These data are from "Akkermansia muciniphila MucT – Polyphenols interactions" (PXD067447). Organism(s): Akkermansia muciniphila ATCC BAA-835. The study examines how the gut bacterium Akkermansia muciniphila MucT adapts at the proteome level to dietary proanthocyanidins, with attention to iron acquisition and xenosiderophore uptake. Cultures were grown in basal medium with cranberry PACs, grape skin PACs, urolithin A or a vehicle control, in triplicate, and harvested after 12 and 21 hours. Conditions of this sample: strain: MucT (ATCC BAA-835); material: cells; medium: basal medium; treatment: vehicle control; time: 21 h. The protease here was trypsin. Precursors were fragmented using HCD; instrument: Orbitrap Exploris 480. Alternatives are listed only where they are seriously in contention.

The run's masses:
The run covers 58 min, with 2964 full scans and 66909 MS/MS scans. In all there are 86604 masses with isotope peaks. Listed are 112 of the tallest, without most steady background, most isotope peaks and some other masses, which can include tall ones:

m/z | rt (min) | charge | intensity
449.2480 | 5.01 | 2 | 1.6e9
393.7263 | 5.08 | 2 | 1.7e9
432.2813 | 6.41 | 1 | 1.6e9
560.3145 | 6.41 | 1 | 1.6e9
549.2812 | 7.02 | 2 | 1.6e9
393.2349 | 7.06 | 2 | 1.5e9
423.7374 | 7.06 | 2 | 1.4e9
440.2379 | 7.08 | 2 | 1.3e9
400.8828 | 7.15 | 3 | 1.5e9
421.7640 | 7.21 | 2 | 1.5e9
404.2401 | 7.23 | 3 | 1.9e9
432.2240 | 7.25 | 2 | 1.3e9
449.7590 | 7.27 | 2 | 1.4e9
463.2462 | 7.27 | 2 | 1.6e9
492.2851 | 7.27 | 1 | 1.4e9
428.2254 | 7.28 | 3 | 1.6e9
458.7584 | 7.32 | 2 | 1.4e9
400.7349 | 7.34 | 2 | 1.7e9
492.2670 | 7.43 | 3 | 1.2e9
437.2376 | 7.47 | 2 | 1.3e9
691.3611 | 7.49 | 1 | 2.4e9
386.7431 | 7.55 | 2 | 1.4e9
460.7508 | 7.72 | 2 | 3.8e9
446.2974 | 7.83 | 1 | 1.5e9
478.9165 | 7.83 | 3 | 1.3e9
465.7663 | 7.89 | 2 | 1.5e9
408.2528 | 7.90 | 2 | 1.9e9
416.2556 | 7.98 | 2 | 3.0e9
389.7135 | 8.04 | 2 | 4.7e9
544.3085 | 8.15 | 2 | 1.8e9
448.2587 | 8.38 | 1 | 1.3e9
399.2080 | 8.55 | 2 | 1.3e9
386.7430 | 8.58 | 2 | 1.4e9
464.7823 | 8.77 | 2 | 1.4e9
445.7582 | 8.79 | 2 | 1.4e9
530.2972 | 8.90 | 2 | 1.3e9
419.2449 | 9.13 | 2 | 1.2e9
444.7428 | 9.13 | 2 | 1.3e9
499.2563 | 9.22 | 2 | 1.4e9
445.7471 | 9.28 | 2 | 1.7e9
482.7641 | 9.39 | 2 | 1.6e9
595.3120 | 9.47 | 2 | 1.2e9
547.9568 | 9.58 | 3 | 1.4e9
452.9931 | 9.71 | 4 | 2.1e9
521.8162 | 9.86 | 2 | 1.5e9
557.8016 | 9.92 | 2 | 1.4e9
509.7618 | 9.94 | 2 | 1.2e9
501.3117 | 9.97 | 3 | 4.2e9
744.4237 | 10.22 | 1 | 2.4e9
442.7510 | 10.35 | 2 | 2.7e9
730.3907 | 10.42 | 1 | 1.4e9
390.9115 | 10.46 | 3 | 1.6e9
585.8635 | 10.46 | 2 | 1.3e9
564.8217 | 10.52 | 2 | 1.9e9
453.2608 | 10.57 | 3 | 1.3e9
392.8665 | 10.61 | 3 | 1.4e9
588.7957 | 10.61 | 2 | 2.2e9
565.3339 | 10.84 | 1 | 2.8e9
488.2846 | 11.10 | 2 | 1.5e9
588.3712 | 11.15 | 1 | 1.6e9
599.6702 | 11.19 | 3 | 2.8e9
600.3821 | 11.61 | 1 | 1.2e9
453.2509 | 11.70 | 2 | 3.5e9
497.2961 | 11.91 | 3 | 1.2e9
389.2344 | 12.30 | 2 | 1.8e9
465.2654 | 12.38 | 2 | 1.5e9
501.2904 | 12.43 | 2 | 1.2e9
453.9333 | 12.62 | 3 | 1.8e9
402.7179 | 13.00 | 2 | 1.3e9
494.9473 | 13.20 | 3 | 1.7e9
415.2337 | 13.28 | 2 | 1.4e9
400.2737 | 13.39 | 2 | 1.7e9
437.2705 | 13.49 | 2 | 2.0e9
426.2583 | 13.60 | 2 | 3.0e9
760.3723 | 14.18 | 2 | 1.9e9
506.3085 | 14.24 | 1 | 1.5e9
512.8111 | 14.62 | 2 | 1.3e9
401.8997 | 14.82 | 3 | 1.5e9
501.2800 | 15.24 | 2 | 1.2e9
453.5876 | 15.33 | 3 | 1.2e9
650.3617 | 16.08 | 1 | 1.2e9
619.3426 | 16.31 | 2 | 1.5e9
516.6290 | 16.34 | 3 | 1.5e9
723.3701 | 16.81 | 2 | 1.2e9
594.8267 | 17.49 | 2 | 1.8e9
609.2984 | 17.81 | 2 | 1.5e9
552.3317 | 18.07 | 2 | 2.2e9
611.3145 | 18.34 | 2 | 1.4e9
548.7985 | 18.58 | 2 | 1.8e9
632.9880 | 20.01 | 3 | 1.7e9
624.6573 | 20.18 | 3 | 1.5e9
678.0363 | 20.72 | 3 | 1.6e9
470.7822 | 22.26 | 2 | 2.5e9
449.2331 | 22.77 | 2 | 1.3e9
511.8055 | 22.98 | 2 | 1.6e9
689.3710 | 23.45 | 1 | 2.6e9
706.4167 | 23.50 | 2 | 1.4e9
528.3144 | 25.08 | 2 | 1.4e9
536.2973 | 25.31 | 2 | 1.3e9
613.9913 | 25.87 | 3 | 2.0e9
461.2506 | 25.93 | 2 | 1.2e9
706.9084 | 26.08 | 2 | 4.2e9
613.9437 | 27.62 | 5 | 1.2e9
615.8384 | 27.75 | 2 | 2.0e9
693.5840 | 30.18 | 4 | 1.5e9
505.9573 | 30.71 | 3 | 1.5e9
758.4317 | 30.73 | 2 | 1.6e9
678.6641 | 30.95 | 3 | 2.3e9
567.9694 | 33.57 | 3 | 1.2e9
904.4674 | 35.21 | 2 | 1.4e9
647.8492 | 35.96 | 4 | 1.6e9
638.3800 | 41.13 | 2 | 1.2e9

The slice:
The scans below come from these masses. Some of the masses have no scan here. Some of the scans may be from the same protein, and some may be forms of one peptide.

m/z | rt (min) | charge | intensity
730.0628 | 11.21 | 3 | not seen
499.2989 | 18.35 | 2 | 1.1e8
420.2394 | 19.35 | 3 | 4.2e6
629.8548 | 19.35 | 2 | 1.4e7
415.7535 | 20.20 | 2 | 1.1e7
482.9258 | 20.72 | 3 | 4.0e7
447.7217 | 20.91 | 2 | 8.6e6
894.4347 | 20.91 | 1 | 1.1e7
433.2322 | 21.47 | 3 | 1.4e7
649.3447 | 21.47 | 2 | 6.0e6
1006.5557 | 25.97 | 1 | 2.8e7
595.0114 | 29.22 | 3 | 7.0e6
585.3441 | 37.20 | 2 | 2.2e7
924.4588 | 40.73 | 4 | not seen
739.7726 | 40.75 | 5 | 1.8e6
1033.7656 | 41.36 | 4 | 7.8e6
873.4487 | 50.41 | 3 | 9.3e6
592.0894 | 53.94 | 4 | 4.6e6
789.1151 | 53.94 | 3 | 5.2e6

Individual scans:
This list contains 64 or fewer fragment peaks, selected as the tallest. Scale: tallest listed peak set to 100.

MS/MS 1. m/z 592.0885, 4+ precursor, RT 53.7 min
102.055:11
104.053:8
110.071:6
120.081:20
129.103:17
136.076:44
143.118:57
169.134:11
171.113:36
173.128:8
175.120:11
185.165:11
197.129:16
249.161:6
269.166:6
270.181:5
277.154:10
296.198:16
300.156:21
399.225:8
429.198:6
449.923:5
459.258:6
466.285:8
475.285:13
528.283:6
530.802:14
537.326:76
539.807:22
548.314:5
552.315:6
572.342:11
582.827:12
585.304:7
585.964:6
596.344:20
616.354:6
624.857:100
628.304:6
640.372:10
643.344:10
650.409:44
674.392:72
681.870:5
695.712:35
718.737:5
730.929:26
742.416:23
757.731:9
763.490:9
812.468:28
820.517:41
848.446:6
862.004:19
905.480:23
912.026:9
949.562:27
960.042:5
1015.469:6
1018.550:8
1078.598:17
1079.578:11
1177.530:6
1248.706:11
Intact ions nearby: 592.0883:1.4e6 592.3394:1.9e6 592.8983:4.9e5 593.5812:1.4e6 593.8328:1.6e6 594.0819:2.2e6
Leading candidate: GLEFPVVYLVGLEEGILPHKR (99%)
Assigned peaks: y11^2+ at 624.857, y4 at 537.326, y12^2+ at 674.392, a2 at 143.118, y5 at 650.409, imm. Y at 136.076, y7 at 820.517, b2 at 171.113, y14^2+ at 812.468, y8 at 949.562, y13^2+ at 730.929, b8 at 905.480, b7 at 742.416, y9^2+ at 539.807, b3 at 300.156, imm. F at 120.081, y10^2+ at 596.344, y15^2+ at 862.004, y9 at 1078.598, internal PVV at 296.198, internal PV at 197.129, y9-18^2+ at 530.802, y8^2+ at 475.285, y1 at 175.120, imm. E at 102.055, internal PV-28 at 169.134, internal PVVYL at 572.342, y11 at 1248.706, internal YL at 277.154, y17^3+ at 640.372, b6 at 643.344, y6 at 763.490, y8-18^2+ at 466.285, b9 at 1018.550, internal VGLE at 399.225, imm. H at 110.071, y4^2+ at 269.166, internal GLEE at 429.198, internal PVVY at 459.258, internal YL-28 at 249.161, y11-17^2+ at 616.354, y12^3+ at 449.923, y17^2+ at 960.042, internal LVG at 270.181

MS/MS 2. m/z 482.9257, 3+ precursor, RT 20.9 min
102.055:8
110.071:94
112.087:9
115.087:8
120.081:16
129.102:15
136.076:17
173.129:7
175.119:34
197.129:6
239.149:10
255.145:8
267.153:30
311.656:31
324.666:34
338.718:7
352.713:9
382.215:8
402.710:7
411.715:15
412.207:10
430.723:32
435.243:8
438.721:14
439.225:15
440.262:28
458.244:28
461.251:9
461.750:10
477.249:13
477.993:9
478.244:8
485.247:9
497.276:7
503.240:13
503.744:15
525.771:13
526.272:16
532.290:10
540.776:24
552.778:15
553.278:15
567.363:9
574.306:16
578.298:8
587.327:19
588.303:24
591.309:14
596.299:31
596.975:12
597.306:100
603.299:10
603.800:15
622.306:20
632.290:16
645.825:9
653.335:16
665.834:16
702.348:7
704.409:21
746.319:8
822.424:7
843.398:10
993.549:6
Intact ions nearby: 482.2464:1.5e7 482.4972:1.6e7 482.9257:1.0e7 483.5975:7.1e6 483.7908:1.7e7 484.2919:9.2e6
Leading candidate: VRFEGRDFPAPR (99%)
Assigned peaks: y1 at 175.119, b7^2+ at 430.723, y10^2+ at 596.299, y8^2+ at 458.244, y4 at 440.262, b10^2+ at 588.303, y5 at 587.327, b2-17^2+ at 120.081, y11-17^2+ at 665.834, b9^2+ M+1 at 553.278, b9^2+ at 552.778, precursor-17^3+ at 477.249, b4 at 532.290, b2-17 at 239.149, imm. R-17 at 112.087, imm. E at 102.055, y2-17 at 255.145, y6 at 702.348

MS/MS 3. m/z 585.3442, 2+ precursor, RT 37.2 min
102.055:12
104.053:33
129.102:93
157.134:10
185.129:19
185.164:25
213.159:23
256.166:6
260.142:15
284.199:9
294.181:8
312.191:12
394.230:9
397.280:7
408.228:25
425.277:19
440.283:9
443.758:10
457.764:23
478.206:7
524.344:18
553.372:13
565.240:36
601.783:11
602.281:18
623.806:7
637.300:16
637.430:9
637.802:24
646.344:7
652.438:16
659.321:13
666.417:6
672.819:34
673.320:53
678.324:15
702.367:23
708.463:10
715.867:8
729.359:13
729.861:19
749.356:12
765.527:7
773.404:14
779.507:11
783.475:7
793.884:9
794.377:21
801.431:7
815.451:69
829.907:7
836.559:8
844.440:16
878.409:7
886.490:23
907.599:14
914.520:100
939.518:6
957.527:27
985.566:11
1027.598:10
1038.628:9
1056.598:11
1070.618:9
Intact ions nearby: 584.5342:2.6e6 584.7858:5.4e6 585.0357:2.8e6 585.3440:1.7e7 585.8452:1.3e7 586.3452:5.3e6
Leading candidate: no peptide assigned
Seems to contain ions of: LRAERDSAACEAALEALSECAR, 4+, precursor 584.54. Ions: y4 at 478.206, y5 at 565.240, y6 at 678.324, y7 at 749.356, y8 at 878.409

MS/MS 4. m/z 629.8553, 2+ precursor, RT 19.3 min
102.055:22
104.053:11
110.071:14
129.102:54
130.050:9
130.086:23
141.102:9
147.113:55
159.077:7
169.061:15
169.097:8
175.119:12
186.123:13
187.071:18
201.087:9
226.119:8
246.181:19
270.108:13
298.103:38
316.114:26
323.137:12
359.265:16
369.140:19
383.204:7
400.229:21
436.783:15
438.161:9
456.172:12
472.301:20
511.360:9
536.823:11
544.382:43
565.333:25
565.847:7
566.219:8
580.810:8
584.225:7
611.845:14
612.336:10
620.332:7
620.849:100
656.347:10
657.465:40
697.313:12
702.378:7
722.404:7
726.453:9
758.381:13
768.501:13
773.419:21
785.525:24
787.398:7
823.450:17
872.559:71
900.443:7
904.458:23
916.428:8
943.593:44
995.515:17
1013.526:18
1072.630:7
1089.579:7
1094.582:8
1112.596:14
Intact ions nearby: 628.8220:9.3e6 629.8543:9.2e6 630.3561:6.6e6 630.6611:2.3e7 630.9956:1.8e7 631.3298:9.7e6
Leading candidate: EGEASQLGKLVK (99%)
Assigned peaks: precursor-18^2+ at 620.849, y8 at 872.559, y1 at 147.113, y1-18 at 129.102, y9 at 943.593, y5 at 544.382, y6 at 657.465, b3-18 at 298.103, b3 at 316.114, y11^2+ at 565.333, y7 at 785.525, y1-17 at 130.086, a1 at 102.055, y9^2+ at 472.301, y2 at 246.181, b4-18 at 369.140, b10 at 1013.526, b2 at 187.071, b10-18 at 995.515, y3 at 359.265, b2-18 at 169.061, y8^2+ at 436.783, b11 at 1112.596, y7-17 at 768.501, internal GK at 186.123, b5-18 at 456.172, b7-18 at 697.313, y10^2+ at 536.823, internal EA at 201.087, b11-18 at 1094.582, a2 at 159.077, b9 at 900.443, y10 at 1072.630

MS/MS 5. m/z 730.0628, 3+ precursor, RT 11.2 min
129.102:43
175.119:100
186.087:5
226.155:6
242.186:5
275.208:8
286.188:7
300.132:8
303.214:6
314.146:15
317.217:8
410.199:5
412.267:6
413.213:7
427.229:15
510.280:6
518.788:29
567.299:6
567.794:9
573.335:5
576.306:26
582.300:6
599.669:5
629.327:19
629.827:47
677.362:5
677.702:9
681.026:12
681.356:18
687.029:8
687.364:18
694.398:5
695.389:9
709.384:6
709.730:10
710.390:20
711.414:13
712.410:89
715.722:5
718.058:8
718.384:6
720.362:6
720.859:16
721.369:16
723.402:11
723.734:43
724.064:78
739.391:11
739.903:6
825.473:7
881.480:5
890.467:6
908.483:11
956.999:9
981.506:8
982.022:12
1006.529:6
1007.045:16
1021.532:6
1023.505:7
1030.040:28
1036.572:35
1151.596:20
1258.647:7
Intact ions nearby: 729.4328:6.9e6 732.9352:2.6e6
Leading candidate: KPAEGVQPTKDPNGWGLHKK isolated at M+1 (99%)
Assigned peaks: precursor-17^3+ at 724.064, y1-18 at 129.102, precursor-18^3+ at 723.734, b10 at 1036.572, b10^2+ at 518.788, y19^2+ at 1030.040, b11^2+ at 576.306, b7 at 710.390, b11 at 1151.596, y19^3+ M+1 at 687.364, y13^2+ at 739.391, b9 at 908.483, b18^2+ at 956.999, b11-17^2+ at 567.794, y19^3+ at 687.029, y18^2+ at 981.506, y2 at 275.208, y7 at 825.473, y19-17^2+ at 1021.532, b9-18 at 890.467, b2 at 226.155, y3 at 412.267, b11-18^2+ at 567.299, b10-17^2+ at 510.280, y16^2+ at 881.480

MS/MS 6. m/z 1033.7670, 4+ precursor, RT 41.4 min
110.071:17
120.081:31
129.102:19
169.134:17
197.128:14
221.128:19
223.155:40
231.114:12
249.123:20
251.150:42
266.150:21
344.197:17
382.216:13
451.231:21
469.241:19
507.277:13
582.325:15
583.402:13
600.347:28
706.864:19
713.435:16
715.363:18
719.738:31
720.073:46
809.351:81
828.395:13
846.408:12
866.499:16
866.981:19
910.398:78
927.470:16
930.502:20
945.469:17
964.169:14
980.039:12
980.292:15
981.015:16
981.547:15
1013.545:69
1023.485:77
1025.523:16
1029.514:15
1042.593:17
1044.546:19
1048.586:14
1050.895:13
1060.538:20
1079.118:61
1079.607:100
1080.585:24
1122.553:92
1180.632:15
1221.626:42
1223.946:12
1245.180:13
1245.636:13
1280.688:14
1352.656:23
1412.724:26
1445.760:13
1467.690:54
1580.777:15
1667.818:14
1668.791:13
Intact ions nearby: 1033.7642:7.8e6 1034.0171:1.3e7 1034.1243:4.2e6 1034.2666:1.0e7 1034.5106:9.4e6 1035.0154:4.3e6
Leading candidate: no confident match
Seems to contain ions of: AAGSLSIDMVVLTPDCYSPK, 2+, precursor 1034.01. Ions: b8 at 715.363, y7 at 809.351, b9 at 846.408, y8 at 910.398, b10 at 945.469, y9 at 1023.485, b11 at 1044.546, y10 at 1122.553, y11 at 1221.626, y12 at 1352.656, y13 at 1467.690, y14 at 1580.777

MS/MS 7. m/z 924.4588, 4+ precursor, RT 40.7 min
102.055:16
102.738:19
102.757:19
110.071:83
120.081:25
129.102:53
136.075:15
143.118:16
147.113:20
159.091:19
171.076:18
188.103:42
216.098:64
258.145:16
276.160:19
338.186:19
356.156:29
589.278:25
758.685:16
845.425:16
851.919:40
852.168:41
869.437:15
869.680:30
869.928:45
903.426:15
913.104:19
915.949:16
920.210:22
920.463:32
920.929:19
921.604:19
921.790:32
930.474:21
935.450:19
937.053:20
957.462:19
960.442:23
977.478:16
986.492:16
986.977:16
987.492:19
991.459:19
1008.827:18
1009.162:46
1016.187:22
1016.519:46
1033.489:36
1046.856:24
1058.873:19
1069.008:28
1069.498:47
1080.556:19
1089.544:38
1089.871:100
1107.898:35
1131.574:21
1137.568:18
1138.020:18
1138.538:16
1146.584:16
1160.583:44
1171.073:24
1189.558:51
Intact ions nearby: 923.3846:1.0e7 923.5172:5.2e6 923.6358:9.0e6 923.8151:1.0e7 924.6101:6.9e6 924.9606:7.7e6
Leading candidate: NTSAFQSDAMKELATKILAGHYKPDYLYAEYR (90%)
Assigned peaks: imm. H at 110.071, b2 at 216.098, y9 at 1189.558, y26^3+ M+1 at 1016.519, y30^3+ at 1160.583, a2 at 188.103, y28^3+ at 1107.898, precursor-17^4+ M+1 at 920.463, b4-18 at 356.156, imm. F at 120.081, y7-17 at 960.442, y26^3+ at 1016.187, precursor-17^4+ at 920.210, y29^3+ at 1131.574, y2 at 338.186, y27^3+ at 1058.873, y7 at 977.478, imm. E at 102.055, imm. Y at 136.075

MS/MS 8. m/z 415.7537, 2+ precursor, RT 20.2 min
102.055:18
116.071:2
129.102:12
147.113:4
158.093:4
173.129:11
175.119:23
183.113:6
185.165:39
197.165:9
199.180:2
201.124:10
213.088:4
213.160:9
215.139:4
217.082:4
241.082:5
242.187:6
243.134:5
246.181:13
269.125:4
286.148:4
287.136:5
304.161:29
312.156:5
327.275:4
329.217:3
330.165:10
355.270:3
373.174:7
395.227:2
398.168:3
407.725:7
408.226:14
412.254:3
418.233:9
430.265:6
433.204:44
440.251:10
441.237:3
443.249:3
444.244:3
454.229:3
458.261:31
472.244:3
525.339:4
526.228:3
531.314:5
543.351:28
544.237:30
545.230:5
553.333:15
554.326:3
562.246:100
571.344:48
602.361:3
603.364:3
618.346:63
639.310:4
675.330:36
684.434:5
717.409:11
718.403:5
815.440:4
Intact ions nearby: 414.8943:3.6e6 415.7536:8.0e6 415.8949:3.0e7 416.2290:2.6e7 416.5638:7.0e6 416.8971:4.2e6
Leading candidate: LVSIGDVK (99%)
Assigned peaks: y6 at 618.346, a2 at 185.165, y2 at 246.181, y1-18 at 129.102, y7 at 717.409, b2 at 213.160, y4 at 418.233, y5 at 531.314, y1 at 147.113
Another precursor seems to contribute: KLSEILEEER, 3+, precursor 415.89. Ions: y1 at 175.119, b2 at 242.187, y2 at 304.161, b3 at 329.217, y3 at 433.204, b4 at 458.261, y4 at 562.246, b5 at 571.344, y5 at 675.330

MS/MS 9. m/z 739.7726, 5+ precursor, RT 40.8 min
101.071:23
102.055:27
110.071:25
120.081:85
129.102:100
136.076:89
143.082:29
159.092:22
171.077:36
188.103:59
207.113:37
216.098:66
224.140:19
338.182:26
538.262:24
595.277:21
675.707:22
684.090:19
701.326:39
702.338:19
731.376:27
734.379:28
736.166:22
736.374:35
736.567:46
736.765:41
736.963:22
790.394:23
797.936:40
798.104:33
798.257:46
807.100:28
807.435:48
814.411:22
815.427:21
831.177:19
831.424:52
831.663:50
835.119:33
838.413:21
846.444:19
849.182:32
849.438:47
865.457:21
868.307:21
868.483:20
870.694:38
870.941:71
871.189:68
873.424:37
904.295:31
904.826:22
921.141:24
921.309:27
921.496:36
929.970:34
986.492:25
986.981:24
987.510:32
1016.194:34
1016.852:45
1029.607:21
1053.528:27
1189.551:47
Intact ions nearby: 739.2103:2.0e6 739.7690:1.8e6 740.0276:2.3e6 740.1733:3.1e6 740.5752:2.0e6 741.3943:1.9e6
Same neutral mass as scan 7, in a different charge state and at about the same time. Recurring here: that scan's b2, y2, y9 and y26^3+.
Leading candidate: NTSAFQSDAMKELATKILAGHYKPDYLYAEYR (90%)
Assigned peaks: imm. Y at 136.076, imm. F at 120.081, b2 at 216.098, a2 at 188.103, y9 at 1189.551, y5 at 701.326, y14^2+ at 873.424, precursor-17^5+ at 736.374, y26^3+ at 1016.194, y15^2+ at 929.970, y18^3+ at 734.379, imm. E at 102.055, y2 at 338.182, imm. H at 110.071, y16^2+ at 986.492, y4 at 538.262, imm. Q at 101.071, y6 at 814.411, precursor-18^5+ at 736.166, y9^2+ at 595.277

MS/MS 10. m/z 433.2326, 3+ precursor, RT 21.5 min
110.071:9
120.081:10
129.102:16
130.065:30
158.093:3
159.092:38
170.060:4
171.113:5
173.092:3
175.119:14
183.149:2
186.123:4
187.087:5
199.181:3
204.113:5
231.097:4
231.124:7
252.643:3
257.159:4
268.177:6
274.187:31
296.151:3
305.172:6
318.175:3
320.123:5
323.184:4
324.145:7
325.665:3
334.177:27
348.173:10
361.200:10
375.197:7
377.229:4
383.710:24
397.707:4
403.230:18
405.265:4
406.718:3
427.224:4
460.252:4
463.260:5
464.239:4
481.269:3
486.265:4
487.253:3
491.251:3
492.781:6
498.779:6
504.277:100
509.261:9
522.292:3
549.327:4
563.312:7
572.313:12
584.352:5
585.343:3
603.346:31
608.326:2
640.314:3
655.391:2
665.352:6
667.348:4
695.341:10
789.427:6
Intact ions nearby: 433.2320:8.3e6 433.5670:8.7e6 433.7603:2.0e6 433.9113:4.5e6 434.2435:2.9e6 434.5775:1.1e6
Leading candidate: GKHWWVTEVR (99%)
Assigned peaks: y4 at 504.277, imm. W at 159.092, y5 at 603.346, y2 at 274.187, y3 at 403.230, y1 at 175.119, b5 at 695.341, b5^2+ at 348.173, imm. H at 110.071, b4 at 509.261, internal HW at 324.145, b3-18 at 305.172, y6 at 789.427, y2-17 at 257.159, precursor-18^3+ at 427.224, internal TE at 231.097, a5 at 667.348, y4-18 at 486.265, b2 at 186.123, b6^2+ at 397.707, b3 at 323.184, internal HW-28 at 296.151, a4 at 481.269, b4-18 at 491.251, y4^2+ at 252.643, y1-17 at 158.093, y4-17 at 487.253

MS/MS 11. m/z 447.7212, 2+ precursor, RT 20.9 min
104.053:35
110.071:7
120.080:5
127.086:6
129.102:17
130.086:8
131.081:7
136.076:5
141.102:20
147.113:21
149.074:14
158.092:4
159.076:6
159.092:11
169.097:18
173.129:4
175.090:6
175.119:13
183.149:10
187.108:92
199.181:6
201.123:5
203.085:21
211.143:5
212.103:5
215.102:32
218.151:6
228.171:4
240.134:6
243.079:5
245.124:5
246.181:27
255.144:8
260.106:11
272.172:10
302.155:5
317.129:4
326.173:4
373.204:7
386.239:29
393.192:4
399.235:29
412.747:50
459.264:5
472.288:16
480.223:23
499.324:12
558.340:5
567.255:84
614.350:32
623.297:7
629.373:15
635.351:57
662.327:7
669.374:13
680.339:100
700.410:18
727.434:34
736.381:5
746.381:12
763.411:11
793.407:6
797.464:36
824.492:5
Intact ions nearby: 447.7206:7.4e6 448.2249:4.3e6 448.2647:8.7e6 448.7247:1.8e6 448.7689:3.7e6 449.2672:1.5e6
Leading candidate: DVLSSMSR (85%)
Assigned peaks: y6 at 680.339, a2 at 187.108, y5 at 567.255, imm. M at 104.053, b2 at 215.102, y4 at 480.223, y1 at 175.119, y6-18 at 662.327, y2-17 at 245.124, y3 at 393.192, y1-17 at 158.092
Another precursor seems to contribute: APLDLPAAK, 2+, precursor 448.27. Ions: y1 at 147.113, b2 at 169.097, y2 at 218.151, y4 at 386.239, y5 at 499.324, y6 at 614.350, y7 at 727.434, y8 at 824.492

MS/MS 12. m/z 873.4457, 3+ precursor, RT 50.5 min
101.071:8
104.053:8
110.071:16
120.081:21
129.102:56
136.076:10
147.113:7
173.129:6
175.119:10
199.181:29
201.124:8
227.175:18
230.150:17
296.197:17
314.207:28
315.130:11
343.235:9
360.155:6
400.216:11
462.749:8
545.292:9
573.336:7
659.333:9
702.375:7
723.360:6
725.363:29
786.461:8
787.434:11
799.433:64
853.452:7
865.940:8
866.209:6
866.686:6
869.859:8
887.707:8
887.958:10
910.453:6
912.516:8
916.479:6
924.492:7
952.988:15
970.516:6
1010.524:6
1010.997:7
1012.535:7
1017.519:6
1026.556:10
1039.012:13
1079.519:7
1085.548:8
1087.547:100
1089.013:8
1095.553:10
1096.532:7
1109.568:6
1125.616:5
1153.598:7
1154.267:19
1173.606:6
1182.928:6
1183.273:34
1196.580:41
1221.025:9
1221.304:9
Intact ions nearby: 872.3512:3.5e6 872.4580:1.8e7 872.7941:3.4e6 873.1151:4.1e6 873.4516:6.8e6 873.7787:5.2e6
Leading candidate: LISMPGDAEEAEFIITDIENVRR (90%)
Assigned peaks: y19^2+ at 1087.547, y21^2+ at 1196.580, a2 at 199.181, b3 at 314.207, imm. F at 120.081, b2 at 227.175, b3-18 at 296.197, y16^2+ at 952.988, y18^2+ at 1039.012, y1 at 175.119, y6 at 786.461, imm. M at 104.053

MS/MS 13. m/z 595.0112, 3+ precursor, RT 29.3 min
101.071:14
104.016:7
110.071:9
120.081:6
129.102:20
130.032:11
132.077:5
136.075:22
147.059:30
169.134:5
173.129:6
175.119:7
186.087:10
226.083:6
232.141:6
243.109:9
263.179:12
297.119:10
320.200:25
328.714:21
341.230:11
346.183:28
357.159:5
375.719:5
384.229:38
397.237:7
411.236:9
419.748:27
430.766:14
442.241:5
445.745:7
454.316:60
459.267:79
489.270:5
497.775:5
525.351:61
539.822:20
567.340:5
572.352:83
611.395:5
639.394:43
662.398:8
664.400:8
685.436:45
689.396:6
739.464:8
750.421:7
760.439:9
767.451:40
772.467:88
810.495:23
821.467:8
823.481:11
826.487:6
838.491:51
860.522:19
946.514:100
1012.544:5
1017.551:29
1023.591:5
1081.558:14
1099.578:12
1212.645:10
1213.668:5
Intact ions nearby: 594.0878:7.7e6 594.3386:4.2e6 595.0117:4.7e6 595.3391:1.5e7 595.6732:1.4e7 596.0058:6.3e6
Leading candidate: GKYIQVAYPVEFLKK (90%)
Assigned peaks: imm. Y at 136.075, y1-18 at 129.102, y7 at 860.522, imm. Q at 101.071, y7^2+ at 430.766, b7 at 760.439, y5 at 664.400, b6 at 689.396, imm. F at 120.081, y8 at 1023.591

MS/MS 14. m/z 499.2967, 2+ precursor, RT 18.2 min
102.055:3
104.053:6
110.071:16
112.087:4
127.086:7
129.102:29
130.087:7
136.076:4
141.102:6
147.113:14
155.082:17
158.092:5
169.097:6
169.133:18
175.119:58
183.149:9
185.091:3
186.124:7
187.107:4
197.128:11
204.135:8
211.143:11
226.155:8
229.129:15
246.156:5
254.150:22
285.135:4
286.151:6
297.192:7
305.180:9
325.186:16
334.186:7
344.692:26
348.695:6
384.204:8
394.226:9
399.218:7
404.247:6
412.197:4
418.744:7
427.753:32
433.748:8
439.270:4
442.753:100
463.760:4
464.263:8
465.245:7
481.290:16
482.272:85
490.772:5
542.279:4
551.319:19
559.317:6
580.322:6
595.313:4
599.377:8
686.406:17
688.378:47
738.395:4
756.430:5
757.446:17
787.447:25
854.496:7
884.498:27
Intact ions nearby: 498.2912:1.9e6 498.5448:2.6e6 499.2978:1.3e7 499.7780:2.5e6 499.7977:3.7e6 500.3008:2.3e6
Leading candidate: IPVHFVTGK (99%)
Assigned peaks: y8^2+ at 442.753, y6 at 688.378, y1-18 at 129.102, y8 at 884.498, y6^2+ at 344.692, y7 at 787.447, y5 at 551.319, imm. H at 110.071, y1 at 147.113, b2 at 211.143, y3 at 305.180, a2 at 183.149, y7^2+ at 394.226, y8-18^2+ at 433.748, y2 at 204.135, internal VHF at 384.204, y1-17 at 130.087, y2-18 at 186.124, internal PVH at 334.186, y4 at 404.247, internal PVHFV at 580.322, y2-17 at 187.107

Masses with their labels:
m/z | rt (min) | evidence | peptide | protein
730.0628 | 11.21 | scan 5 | KPAEGVQPTKDPNGWGLHKK isolated at M+1 | Peptidase M60 domain-containing protein (B2UPI7)
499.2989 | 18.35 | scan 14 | IPVHFVTGK | Peptidase M60 domain-containing protein (B2UPI7)
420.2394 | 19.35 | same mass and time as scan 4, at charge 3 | EGEASQLGKLVK | LPS biosynthesis protein-like protein (B2UML2)
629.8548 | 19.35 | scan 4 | EGEASQLGKLVK | LPS biosynthesis protein-like protein (B2UML2)
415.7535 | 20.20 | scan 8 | LVSIGDVK | DNA 3'-5' helicase (B2UQR8)
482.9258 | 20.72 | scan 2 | VRFEGRDFPAPR | LPS biosynthesis protein-like protein (B2UML2)
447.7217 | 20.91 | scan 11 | DVLSSMSR | DNA 3'-5' helicase (B2UQR8)
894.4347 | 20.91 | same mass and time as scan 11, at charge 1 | DVLSSMSR | DNA 3'-5' helicase (B2UQR8)
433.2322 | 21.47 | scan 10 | GKHWWVTEVR | LPS biosynthesis protein-like protein (B2UML2)
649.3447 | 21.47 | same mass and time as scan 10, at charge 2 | GKHWWVTEVR | LPS biosynthesis protein-like protein (B2UML2)
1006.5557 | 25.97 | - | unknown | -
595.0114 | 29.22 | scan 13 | GKYIQVAYPVEFLKK | Peptidase M60 domain-containing protein (B2UPI7)
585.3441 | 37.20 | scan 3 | unknown | -
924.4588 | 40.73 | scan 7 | NTSAFQSDAMKELATKILAGHYKPDYLYAEYR | Peptidase M60 domain-containing protein (B2UPI7)
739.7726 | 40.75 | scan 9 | NTSAFQSDAMKELATKILAGHYKPDYLYAEYR | Peptidase M60 domain-containing protein (B2UPI7)
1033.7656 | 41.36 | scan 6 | unknown | -
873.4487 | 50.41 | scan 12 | LISMPGDAEEAEFIITDIENVRR | DNA 3'-5' helicase (B2UQR8)
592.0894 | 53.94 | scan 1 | GLEFPVVYLVGLEEGILPHKR | DNA 3'-5' helicase (B2UQR8)
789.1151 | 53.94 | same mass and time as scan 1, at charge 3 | GLEFPVVYLVGLEEGILPHKR | DNA 3'-5' helicase (B2UQR8)

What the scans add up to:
- Scans 1, 8, 11 and 12: 4 peptides of DNA 3'-5' helicase (Amuc_0971, B2UQR8). These scans cover residues 141-148, 314-336, 505-512 and 559-579 of its 668 residues.
- Scans 2, 4 and 10: 3 peptides of LPS biosynthesis protein-like protein (Amuc_1750, B2UML2). These scans cover residues 18-27, 60-71 and 277-288 of its 338 residues.
- Scans 5, 7, 9, 13 and 14: 4 peptides of Peptidase M60 domain-containing protein (Amuc_0627, B2UPI7). These scans cover residues 48-79, 135-154, 188-196 and 228-242 of its 506 residues.